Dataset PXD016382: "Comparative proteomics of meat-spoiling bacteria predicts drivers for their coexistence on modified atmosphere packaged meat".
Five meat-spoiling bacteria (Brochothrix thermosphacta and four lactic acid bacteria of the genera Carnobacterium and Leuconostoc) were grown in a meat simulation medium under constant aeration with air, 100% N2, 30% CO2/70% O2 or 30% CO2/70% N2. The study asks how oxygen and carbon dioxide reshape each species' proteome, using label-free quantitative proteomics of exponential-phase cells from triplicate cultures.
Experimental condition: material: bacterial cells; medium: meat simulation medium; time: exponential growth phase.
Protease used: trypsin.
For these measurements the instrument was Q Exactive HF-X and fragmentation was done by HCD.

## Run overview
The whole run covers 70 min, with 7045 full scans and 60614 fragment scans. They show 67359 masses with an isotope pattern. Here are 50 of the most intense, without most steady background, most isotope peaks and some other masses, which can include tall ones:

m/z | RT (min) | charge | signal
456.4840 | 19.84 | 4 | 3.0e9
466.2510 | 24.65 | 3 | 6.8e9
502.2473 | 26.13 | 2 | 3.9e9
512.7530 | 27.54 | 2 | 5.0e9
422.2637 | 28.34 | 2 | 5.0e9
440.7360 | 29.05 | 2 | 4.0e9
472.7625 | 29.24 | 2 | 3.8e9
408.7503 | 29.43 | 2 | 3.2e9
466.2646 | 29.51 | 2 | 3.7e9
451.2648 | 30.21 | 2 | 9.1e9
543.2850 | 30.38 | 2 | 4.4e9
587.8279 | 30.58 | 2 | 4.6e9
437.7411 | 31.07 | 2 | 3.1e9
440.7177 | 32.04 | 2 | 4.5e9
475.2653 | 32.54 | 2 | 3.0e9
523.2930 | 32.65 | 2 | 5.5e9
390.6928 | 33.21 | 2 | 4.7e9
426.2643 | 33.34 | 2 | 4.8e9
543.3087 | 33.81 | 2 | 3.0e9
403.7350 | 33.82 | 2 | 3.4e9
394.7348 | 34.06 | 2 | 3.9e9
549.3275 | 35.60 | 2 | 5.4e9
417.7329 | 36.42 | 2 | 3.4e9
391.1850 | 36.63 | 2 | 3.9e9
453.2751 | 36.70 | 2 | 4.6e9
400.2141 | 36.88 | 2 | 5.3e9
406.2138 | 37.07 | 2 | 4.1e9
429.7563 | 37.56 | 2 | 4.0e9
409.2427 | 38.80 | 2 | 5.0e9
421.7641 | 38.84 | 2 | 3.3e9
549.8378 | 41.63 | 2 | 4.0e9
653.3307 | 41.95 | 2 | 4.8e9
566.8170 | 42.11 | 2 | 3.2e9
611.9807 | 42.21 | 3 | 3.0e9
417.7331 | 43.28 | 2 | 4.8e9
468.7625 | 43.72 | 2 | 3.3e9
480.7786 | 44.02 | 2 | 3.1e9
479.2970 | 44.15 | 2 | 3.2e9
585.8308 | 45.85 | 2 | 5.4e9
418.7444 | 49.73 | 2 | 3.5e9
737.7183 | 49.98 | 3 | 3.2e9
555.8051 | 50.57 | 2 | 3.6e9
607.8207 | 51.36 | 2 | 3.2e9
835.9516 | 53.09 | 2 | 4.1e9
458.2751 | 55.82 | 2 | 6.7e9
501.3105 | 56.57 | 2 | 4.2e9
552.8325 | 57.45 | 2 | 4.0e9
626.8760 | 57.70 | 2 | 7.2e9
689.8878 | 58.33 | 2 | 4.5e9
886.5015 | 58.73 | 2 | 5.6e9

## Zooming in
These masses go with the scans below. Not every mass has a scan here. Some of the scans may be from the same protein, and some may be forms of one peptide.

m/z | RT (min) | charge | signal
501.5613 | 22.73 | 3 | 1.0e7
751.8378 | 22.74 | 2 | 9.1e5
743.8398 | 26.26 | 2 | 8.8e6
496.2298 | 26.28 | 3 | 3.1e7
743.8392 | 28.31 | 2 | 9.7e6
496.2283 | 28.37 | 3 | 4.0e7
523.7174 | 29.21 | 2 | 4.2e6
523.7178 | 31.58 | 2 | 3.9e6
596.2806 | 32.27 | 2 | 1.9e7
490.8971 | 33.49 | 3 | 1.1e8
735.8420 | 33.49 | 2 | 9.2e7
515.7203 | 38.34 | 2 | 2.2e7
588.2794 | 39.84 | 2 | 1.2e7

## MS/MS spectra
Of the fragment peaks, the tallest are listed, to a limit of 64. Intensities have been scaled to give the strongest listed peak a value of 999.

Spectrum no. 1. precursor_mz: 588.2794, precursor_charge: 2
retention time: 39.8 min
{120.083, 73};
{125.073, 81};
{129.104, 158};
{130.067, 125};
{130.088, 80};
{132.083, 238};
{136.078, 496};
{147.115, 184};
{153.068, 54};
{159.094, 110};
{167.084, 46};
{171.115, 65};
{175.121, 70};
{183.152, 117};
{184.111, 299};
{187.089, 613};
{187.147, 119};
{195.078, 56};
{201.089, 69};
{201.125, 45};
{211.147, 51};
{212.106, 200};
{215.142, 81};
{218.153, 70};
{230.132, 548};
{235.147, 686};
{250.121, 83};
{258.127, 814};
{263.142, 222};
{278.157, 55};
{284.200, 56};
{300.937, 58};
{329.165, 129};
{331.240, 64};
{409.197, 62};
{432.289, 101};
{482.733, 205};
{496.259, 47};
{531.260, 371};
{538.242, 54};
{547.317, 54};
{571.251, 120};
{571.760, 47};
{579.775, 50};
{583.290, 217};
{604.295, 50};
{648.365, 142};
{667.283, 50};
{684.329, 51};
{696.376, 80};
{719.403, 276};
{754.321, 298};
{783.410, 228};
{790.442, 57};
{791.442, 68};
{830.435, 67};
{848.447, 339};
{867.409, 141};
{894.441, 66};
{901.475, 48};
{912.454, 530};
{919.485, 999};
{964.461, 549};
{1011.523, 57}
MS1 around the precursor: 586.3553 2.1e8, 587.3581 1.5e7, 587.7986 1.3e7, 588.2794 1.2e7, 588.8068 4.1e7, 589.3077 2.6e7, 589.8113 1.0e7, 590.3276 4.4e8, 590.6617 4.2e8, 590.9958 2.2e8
Sequence: NPPISEEMMK (probable)
From: UPF0154 protein C122C_1239 (C122C_1239, A0A9Q3SZI4)
Fragment matches: 129.104 = y1-18 | 130.088 = y1-17 | 147.115 = y1 | 184.111 = a2 | 195.078 = b2-17 | 212.106 = b2 | 278.157 = y2 | 409.197 = y3 | 482.733 = y8^2 | 531.260 = y9^2 | 538.242 = y4 | 579.775 = precursor-17^2 | 667.283 = y5 | 754.321 = y6 | 867.409 = y7 | 964.461 = y8
Looks chimeric with: AWAEATDTIAK (2+, m/z 588.81): 218.153 = y2 | 258.127 = b2 | 329.165 = b3 | 331.240 = y3 | 432.289 = y4 | 547.317 = y5 | 648.365 = y6 | 719.403 = y7 | 848.447 = y8 | 919.485 = y9

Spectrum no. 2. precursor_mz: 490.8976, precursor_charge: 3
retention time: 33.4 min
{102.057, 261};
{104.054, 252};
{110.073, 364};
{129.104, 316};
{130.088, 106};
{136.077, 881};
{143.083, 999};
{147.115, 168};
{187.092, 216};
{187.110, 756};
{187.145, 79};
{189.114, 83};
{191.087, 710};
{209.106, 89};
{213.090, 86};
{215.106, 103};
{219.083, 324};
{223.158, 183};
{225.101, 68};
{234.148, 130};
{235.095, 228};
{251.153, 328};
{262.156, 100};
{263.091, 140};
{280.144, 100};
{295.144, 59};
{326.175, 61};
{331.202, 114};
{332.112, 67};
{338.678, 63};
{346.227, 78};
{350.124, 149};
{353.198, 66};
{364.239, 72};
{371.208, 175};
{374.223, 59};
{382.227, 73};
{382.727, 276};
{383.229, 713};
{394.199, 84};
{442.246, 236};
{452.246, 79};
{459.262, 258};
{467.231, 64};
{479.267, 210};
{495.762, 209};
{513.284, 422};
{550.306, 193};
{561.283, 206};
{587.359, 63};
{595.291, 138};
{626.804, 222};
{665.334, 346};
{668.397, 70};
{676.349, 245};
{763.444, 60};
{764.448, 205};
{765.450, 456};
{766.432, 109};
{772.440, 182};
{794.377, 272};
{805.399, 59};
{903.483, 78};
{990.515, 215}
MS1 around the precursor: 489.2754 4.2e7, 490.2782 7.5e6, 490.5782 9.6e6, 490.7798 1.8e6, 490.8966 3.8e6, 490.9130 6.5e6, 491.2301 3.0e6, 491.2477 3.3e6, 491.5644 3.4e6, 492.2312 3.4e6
Sequence: SMMMSMGQKPSQK (secure)
From: UPF0154 protein C122C_1239 (C122C_1239, A0A9Q3SZI4)
Fragment matches: 104.054 = immonium M | 129.104 = y1-18 | 130.088 = y1-17 | 147.115 = y1 | 191.087 = a2 | 219.083 = b2 | 332.112 = b3-18 | 350.124 = b3 | 452.246 = y8^2 | 459.262 = y4 | 495.762 = y9^2 | 561.283 = y10^2 | 587.359 = y5 | 626.804 = y11^2 | 772.440 = y7 | 903.483 = y8 | 990.515 = y9

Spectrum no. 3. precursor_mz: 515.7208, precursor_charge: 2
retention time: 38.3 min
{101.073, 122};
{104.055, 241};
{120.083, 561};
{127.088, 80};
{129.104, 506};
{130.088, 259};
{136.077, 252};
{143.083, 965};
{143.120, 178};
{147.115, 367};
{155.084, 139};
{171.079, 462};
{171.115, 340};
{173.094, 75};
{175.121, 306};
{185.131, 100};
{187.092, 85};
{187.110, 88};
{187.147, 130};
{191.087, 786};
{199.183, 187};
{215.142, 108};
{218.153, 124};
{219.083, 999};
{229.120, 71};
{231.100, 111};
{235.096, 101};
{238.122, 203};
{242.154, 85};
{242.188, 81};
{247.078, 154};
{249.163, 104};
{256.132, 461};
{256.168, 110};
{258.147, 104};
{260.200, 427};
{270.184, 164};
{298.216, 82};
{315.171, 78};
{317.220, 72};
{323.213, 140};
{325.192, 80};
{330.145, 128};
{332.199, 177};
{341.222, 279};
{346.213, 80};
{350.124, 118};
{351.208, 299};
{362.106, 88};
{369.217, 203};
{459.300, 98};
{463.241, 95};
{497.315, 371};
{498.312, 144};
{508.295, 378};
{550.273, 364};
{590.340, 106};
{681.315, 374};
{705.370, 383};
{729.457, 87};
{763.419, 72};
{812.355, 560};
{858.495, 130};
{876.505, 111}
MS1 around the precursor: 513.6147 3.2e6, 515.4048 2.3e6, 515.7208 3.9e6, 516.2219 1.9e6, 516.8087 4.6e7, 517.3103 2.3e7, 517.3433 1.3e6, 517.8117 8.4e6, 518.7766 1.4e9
Compared with scan 2, this peptide measures about 440.24 Da lighter. Recurring here: scan 2's b2, b3 and y1. Shifted by that mass: scan 2's y7 to 332.199 (y3 here), y8 to 463.241 (y4 here), y9 to 550.273 (y5 here).
Sequence: SMMMSMGQK (secure)
From: UPF0154 protein C122C_1239 (C122C_1239, A0A9Q3SZI4)
Fragment matches: 101.073 = immonium Q | 104.055 = immonium M | 129.104 = y1-18 | 130.088 = y1-17 | 147.115 = y1 | 191.087 = a2 | 219.083 = b2 | 258.147 = y2-17 | 315.171 = y3-17 | 332.199 = y3 | 350.124 = b3 | 463.241 = y4 | 550.273 = y5 | 681.315 = y6 | 812.355 = y7

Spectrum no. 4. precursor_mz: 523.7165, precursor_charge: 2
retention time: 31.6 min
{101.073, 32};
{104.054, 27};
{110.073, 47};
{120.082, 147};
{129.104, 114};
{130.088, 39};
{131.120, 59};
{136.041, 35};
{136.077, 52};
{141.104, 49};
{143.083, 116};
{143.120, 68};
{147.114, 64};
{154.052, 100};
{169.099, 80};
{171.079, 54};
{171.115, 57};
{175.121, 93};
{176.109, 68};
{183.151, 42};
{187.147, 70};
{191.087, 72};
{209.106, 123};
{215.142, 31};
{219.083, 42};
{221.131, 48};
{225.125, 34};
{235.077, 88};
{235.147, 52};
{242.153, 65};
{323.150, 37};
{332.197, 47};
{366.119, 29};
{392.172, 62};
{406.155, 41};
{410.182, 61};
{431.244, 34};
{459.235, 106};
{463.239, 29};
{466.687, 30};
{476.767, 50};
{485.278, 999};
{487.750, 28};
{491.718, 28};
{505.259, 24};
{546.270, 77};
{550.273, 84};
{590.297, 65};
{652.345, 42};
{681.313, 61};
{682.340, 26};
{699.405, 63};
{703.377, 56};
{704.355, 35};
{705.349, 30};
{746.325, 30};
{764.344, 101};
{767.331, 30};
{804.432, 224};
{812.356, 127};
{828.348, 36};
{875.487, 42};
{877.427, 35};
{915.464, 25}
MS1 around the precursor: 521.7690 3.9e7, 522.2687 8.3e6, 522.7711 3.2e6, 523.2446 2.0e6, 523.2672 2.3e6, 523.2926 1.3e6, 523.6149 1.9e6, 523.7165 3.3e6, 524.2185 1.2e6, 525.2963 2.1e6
Against scan 3, the neutral mass is about 15.99 Da heavier. The peaks in common include scan 3's y1, y3, y4, y5, y6 and y7. Shifted by that mass: scan 3's b2 to 235.077, b3 to 366.119.
Sequence: SM[+15.9949]MMSMGQK (favoured) / SMM[+15.9949]MSMGQK (outside chance)
Too few site-determining ions to place the modification firmly.
From: UPF0154 protein C122C_1239 (C122C_1239, A0A9Q3SZI4)
Fragment matches (top candidate): 101.073 = immonium Q | 104.054 = immonium M | 129.104 = y1-18 | 130.088 = y1-17 | 147.114 = y1 | 171.079 = b2-64 | 235.077 = b2 | 332.197 = y3 | 366.119 = b3 | 463.239 = y4 | 491.718 = precursor-64^2 | 550.273 = y5 | 681.313 = y6 | 812.356 = y7

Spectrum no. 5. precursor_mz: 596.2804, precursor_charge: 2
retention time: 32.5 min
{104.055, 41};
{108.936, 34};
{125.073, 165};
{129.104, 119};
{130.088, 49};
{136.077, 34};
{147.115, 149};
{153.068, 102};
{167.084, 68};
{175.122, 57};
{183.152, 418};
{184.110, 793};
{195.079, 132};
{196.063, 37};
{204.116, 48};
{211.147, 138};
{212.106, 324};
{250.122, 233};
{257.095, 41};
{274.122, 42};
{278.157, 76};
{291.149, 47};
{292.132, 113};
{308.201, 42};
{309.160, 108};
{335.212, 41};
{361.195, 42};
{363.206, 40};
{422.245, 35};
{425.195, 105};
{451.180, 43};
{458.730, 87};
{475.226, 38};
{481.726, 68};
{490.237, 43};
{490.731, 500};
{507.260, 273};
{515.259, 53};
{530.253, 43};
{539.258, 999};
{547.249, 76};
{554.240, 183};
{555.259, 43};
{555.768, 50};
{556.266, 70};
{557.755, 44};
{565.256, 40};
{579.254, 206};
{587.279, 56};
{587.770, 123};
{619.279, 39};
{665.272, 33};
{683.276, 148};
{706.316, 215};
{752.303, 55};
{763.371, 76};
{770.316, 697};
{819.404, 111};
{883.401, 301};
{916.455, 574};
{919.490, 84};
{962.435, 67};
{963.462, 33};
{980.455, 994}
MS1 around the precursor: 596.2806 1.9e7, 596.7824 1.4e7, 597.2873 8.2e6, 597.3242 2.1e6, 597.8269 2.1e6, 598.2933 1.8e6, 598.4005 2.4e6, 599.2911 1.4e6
Compared with scan 1, the neutral mass is about 16.00 Da heavier. Recurring here: that scan's b2, y1 and y2. Moved by the same mass: that scan's y3 to 425.195, y4 to 554.240, y5 to 683.276, y6 to 770.316, y7 to 883.401.
Sequence: NPPISEEM[+15.9949]MK (probable)
From: UPF0154 protein C122C_1239 (C122C_1239, A0A9Q3SZI4)
Fragment matches: 104.055 = immonium M | 129.104 = y1-18 | 130.088 = y1-17 | 147.115 = y1 | 183.152 = internal PI-28 | 184.110 = a2 | 195.079 = b2-17 | 211.147 = internal PI | 212.106 = b2 | 278.157 = y2 | 291.149 = b3-18 | 292.132 = b3-17 | 308.201 = internal PPI | 309.160 = b3 | 361.195 = y3-64 | 422.245 = b4 | 425.195 = y3 | 458.730 = y8-64^2 | 481.726 = y8-18^2 | 490.237 = y4-64 | 490.731 = y8^2 | 507.260 = y9-64^2 | 530.253 = y9-18^2 | 539.258 = y9^2 | 554.240 = y4 | 556.266 = internal PISEE | 587.279 = precursor-18^2 | 587.770 = precursor-17^2 | 619.279 = y5-64 | 665.272 = y5-18 | 683.276 = y5 | 706.316 = y6-64 | 752.303 = y6-18 | 770.316 = y6 | 819.404 = y7-64 | 883.401 = y7 | 916.455 = y8-64 | 980.455 = y8

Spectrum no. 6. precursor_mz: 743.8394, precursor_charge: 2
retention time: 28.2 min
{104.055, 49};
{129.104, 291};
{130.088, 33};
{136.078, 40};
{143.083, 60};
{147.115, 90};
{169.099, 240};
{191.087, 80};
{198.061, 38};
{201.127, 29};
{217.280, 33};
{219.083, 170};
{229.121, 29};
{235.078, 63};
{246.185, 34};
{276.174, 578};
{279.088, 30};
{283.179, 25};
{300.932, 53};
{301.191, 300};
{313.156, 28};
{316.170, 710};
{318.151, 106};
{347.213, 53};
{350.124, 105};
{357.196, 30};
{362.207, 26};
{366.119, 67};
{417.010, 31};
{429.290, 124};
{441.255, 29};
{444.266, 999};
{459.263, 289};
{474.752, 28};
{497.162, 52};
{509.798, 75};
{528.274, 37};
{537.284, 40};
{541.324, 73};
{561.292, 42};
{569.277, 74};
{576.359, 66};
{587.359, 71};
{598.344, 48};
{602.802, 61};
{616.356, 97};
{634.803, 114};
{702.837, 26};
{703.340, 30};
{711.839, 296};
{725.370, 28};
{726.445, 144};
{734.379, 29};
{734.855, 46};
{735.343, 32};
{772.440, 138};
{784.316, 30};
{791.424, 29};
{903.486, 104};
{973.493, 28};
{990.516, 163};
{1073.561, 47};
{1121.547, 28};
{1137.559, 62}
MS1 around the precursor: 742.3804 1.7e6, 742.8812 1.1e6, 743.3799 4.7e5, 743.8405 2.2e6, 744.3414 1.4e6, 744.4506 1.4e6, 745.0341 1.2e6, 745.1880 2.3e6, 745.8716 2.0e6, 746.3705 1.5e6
Compared with scan 2, the neutral mass is about 15.99 Da heavier. Shared peaks include that scan's b2, b3, y1, y4, y5, y7, y8 and y9. Shifted by that mass, divided by the ion's charge: that scan's y10^2 to 569.277, y11^2 to 634.803.
Sequence: SMMM[+15.9949]SMGQKPSQK (probable)
From: UPF0154 protein C122C_1239 (C122C_1239, A0A9Q3SZI4)
Fragment matches: 104.055 = immonium M | 129.104 = y1-18 | 130.088 = y1-17 | 147.115 = y1 | 191.087 = a2 | 219.083 = b2 | 313.156 = internal PSQ | 350.124 = b3 | 362.207 = y3 | 366.119 = internal MM[+15.9949]S | 441.255 = y4-18 | 459.263 = y4 | 497.162 = b4 | 537.284 = y10-64^2 | 569.277 = y10^2 | 587.359 = y5 | 602.802 = y11-64^2 | 634.803 = y11^2 | 711.839 = precursor-64^2 | 772.440 = y7 | 903.486 = y8 | 973.493 = y9-17 | 990.516 = y9 | 1073.561 = y10-64 | 1137.559 = y10

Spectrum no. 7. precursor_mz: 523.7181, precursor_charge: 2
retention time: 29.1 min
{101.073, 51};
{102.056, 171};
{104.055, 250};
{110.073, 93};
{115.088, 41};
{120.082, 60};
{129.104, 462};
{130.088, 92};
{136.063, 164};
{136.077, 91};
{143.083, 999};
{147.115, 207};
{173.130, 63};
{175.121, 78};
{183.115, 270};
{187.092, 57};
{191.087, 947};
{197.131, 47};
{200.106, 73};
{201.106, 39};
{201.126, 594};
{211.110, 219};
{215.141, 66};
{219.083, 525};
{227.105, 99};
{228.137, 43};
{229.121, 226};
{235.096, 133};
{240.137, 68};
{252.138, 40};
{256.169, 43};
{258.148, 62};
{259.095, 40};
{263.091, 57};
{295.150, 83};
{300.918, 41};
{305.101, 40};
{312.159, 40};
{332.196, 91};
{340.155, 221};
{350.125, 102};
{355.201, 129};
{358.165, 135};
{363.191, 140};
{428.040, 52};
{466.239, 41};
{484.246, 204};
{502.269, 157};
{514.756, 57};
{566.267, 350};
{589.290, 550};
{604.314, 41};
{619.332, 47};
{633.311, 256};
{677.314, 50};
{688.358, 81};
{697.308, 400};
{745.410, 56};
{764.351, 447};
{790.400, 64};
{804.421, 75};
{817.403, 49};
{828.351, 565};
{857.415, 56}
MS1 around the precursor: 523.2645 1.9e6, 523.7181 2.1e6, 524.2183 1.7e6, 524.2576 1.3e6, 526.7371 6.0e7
Compared with scan 3, the neutral mass is about 15.99 Da heavier. Recurring here: scan 3's b2, b3, y1 and y3. Moved by the same mass: scan 3's y5 to 566.267, y6 to 697.308, y7 to 828.351.
Sequence: SMMMSM[+15.9949]GQK (secure)
From: UPF0154 protein C122C_1239 (C122C_1239, A0A9Q3SZI4)
Fragment matches: 101.073 = immonium Q | 104.055 = immonium M | 129.104 = y1-18 | 130.088 = y1-17 | 147.115 = y1 | 191.087 = a2 | 219.083 = b2 | 258.148 = y2-17 | 332.196 = y3 | 340.155 = y6-18^2 | 350.125 = b3 | 502.269 = y5-64 | 566.267 = y5 | 633.311 = y6-64 | 697.308 = y6 | 764.351 = y7-64 | 828.351 = y7

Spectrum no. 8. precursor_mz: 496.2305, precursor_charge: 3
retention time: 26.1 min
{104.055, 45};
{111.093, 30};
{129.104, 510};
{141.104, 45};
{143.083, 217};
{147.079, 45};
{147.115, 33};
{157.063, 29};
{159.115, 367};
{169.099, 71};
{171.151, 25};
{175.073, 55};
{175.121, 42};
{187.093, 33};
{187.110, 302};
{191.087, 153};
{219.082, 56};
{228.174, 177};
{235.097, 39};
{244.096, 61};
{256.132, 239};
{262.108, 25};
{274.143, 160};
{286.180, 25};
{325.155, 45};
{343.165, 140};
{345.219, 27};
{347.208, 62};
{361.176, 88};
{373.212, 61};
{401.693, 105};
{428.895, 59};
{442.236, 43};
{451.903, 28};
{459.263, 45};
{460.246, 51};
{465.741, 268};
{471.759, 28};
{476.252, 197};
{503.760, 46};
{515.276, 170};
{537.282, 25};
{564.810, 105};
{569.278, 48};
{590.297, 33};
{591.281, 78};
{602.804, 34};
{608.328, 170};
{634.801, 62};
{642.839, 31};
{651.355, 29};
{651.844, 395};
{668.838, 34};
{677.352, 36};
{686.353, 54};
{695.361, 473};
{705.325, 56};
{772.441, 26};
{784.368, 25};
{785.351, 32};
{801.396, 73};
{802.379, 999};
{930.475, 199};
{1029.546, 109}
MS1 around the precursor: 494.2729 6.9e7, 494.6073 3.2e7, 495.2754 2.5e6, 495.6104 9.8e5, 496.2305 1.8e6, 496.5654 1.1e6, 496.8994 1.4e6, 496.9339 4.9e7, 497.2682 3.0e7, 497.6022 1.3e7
The same neutral mass as scan 6, at another charge, but 2 min earlier. A modification may sit on another residue here, which would move the fragments between the two sites. The peaks in common include scan 6's b2, y1, y4, y7, y10^2 and y11^2.
Sequence: SMMMSM[+15.9949]GQKPSQK (probable)
From: UPF0154 protein C122C_1239 (C122C_1239, A0A9Q3SZI4)
Fragment matches: 104.055 = immonium M | 129.104 = y1-18 | 147.115 = y1 | 191.087 = a2 | 219.082 = b2 | 442.236 = y4-17 | 459.263 = y4 | 460.246 = y8^2 | 471.759 = y9-64^2 | 503.760 = y9^2 | 537.282 = y10-64^2 | 569.278 = y10^2 | 602.804 = y11-64^2 | 634.801 = y11^2 | 772.441 = y7
Looks chimeric with: VSSSVVKPNNEATR (3+, m/z 496.61): 175.121 = y1 | 187.110 = b2 | 274.143 = b3 | 347.208 = y3 | 361.176 = b4 | 476.252 = y4 | 590.297 = y5 | 801.396 = y7

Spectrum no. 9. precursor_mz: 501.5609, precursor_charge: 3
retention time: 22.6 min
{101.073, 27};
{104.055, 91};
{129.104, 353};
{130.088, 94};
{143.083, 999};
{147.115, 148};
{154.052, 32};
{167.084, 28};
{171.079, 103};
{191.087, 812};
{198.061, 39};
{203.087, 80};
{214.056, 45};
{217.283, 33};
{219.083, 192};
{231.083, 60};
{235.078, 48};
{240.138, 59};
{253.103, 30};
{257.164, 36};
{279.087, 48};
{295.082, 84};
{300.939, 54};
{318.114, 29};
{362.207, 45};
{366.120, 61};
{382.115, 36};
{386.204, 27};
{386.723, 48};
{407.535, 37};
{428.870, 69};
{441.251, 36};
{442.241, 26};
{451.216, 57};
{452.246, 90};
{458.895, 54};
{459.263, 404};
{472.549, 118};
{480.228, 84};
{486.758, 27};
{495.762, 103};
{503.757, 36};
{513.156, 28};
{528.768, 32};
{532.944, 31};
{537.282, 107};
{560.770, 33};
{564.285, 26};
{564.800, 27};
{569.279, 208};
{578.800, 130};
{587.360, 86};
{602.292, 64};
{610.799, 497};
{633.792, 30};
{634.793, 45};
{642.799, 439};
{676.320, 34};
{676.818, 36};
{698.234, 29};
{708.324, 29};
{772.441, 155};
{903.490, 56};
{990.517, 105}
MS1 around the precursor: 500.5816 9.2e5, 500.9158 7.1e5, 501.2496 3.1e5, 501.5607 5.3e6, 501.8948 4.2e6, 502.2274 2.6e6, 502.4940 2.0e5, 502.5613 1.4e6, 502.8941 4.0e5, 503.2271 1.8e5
Compared with scan 8, the neutral mass is about 15.99 Da heavier. Recurring here: scan 8's b2, y1, y4, y7 and y10^2. Moved by the same mass, divided by the ion's charge: that scan's y11^2 to 642.799.
Sequence: SMM[+15.9949]M[+15.9949]SMGQKPSQK (secure)
From: UPF0154 protein C122C_1239 (C122C_1239, A0A9Q3SZI4)
Fragment matches: 101.073 = immonium Q | 104.055 = immonium M | 129.104 = y1-18 | 130.088 = y1-17 | 147.115 = y1 | 191.087 = a2 | 219.083 = b2 | 235.078 = internal M[+15.9949]S | 257.164 = y2-18 | 279.087 = internal MM[+15.9949] | 295.082 = internal M[+15.9949]M[+15.9949] | 362.207 = y3 | 366.120 = b3 | 382.115 = internal M[+15.9949]M[+15.9949]S | 386.723 = y7^2 | 428.870 = y11^3 | 441.251 = y4-18 | 452.246 = y8^2 | 459.263 = y4 | 472.549 = y12^3 | 480.228 = precursor-64^3 | 486.758 = y9-18^2 | 495.762 = y9^2 | 513.156 = b4 | 537.282 = y10-64^2 | 560.770 = y10-17^2 | 569.279 = y10^2 | 587.360 = y5 | 610.799 = y11-64^2 | 633.792 = y11-18^2 | 642.799 = y11^2 | 676.320 = y12-64^2 | 676.818 = y12-64^2 13C | 708.324 = y12^2 | 772.441 = y7 | 903.490 = y8 | 990.517 = y9

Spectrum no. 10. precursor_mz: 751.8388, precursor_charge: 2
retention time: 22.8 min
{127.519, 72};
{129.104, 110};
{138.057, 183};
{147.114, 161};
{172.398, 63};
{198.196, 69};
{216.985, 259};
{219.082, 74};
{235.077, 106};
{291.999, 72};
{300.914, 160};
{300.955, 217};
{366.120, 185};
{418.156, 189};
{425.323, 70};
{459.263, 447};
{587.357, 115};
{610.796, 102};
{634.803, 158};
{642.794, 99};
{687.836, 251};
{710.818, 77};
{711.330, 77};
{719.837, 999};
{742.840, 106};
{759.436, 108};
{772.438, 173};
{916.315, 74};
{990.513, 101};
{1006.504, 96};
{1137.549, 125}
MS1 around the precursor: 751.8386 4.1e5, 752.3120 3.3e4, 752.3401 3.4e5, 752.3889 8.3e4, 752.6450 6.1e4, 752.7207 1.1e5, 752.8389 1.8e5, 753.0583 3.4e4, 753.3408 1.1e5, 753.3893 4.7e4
Sequence: SMM[+15.9949]MSM[+15.9949]GQKPSQK (outside chance) / SMM[+15.9949]M[+15.9949]SMGQKPSQK (outside chance) / SM[+15.9949]MM[+15.9949]SMGQKPSQK (outside chance) / SM[+15.9949]MMSM[+15.9949]GQKPSQK (outside chance)
Too few site-determining ions to place the modification firmly.
From: UPF0154 protein C122C_1239 (C122C_1239, A0A9Q3SZI4)
Fragment matches (top candidate): 129.104 = y1-18 | 147.114 = y1 | 219.082 = b2 | 366.120 = b3 | 459.263 = y4 | 587.357 = y5 | 610.796 = y11-64^2 | 642.794 = y11^2 | 719.837 = precursor-64^2 | 742.840 = precursor-18^2 | 772.438 = y7 | 916.315 = b8 | 1006.504 = y9 | 1137.549 = y10

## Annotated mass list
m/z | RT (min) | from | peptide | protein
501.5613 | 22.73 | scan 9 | SMM[+15.9949]M[+15.9949]SMGQKPSQK | UPF0154 protein C122C_1239 (A0A9Q3SZI4)
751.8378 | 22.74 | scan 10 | SMM[+15.9949]MSM[+15.9949]GQKPSQK (site uncertain) | UPF0154 protein C122C_1239 (A0A9Q3SZI4)
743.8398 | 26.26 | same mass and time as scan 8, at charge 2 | SMMMSM[+15.9949]GQKPSQK | UPF0154 protein C122C_1239 (A0A9Q3SZI4)
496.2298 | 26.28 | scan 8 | SMMMSM[+15.9949]GQKPSQK | UPF0154 protein C122C_1239 (A0A9Q3SZI4)
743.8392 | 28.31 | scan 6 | SMMM[+15.9949]SMGQKPSQK | UPF0154 protein C122C_1239 (A0A9Q3SZI4)
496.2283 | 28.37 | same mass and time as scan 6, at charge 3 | SMMM[+15.9949]SMGQKPSQK | UPF0154 protein C122C_1239 (A0A9Q3SZI4)
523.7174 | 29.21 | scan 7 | SMMMSM[+15.9949]GQK | UPF0154 protein C122C_1239 (A0A9Q3SZI4)
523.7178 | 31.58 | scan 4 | SM[+15.9949]MMSMGQK (site uncertain) | UPF0154 protein C122C_1239 (A0A9Q3SZI4)
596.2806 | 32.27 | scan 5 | NPPISEEM[+15.9949]MK | UPF0154 protein C122C_1239 (A0A9Q3SZI4)
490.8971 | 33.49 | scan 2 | SMMMSMGQKPSQK | UPF0154 protein C122C_1239 (A0A9Q3SZI4)
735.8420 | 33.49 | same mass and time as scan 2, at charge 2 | SMMMSMGQKPSQK | UPF0154 protein C122C_1239 (A0A9Q3SZI4)
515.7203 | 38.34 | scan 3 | SMMMSMGQK | UPF0154 protein C122C_1239 (A0A9Q3SZI4)
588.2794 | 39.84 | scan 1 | NPPISEEMMK | UPF0154 protein C122C_1239 (A0A9Q3SZI4)

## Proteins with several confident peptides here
- Scans 1, 2, 3, 4, 5, 6, 7, 8, 9 and 10: 3 peptides of UPF0154 protein C122C_1239 (C122C_1239, A0A9Q3SZI4). These scans cover residues 38-60 of its 79 residues.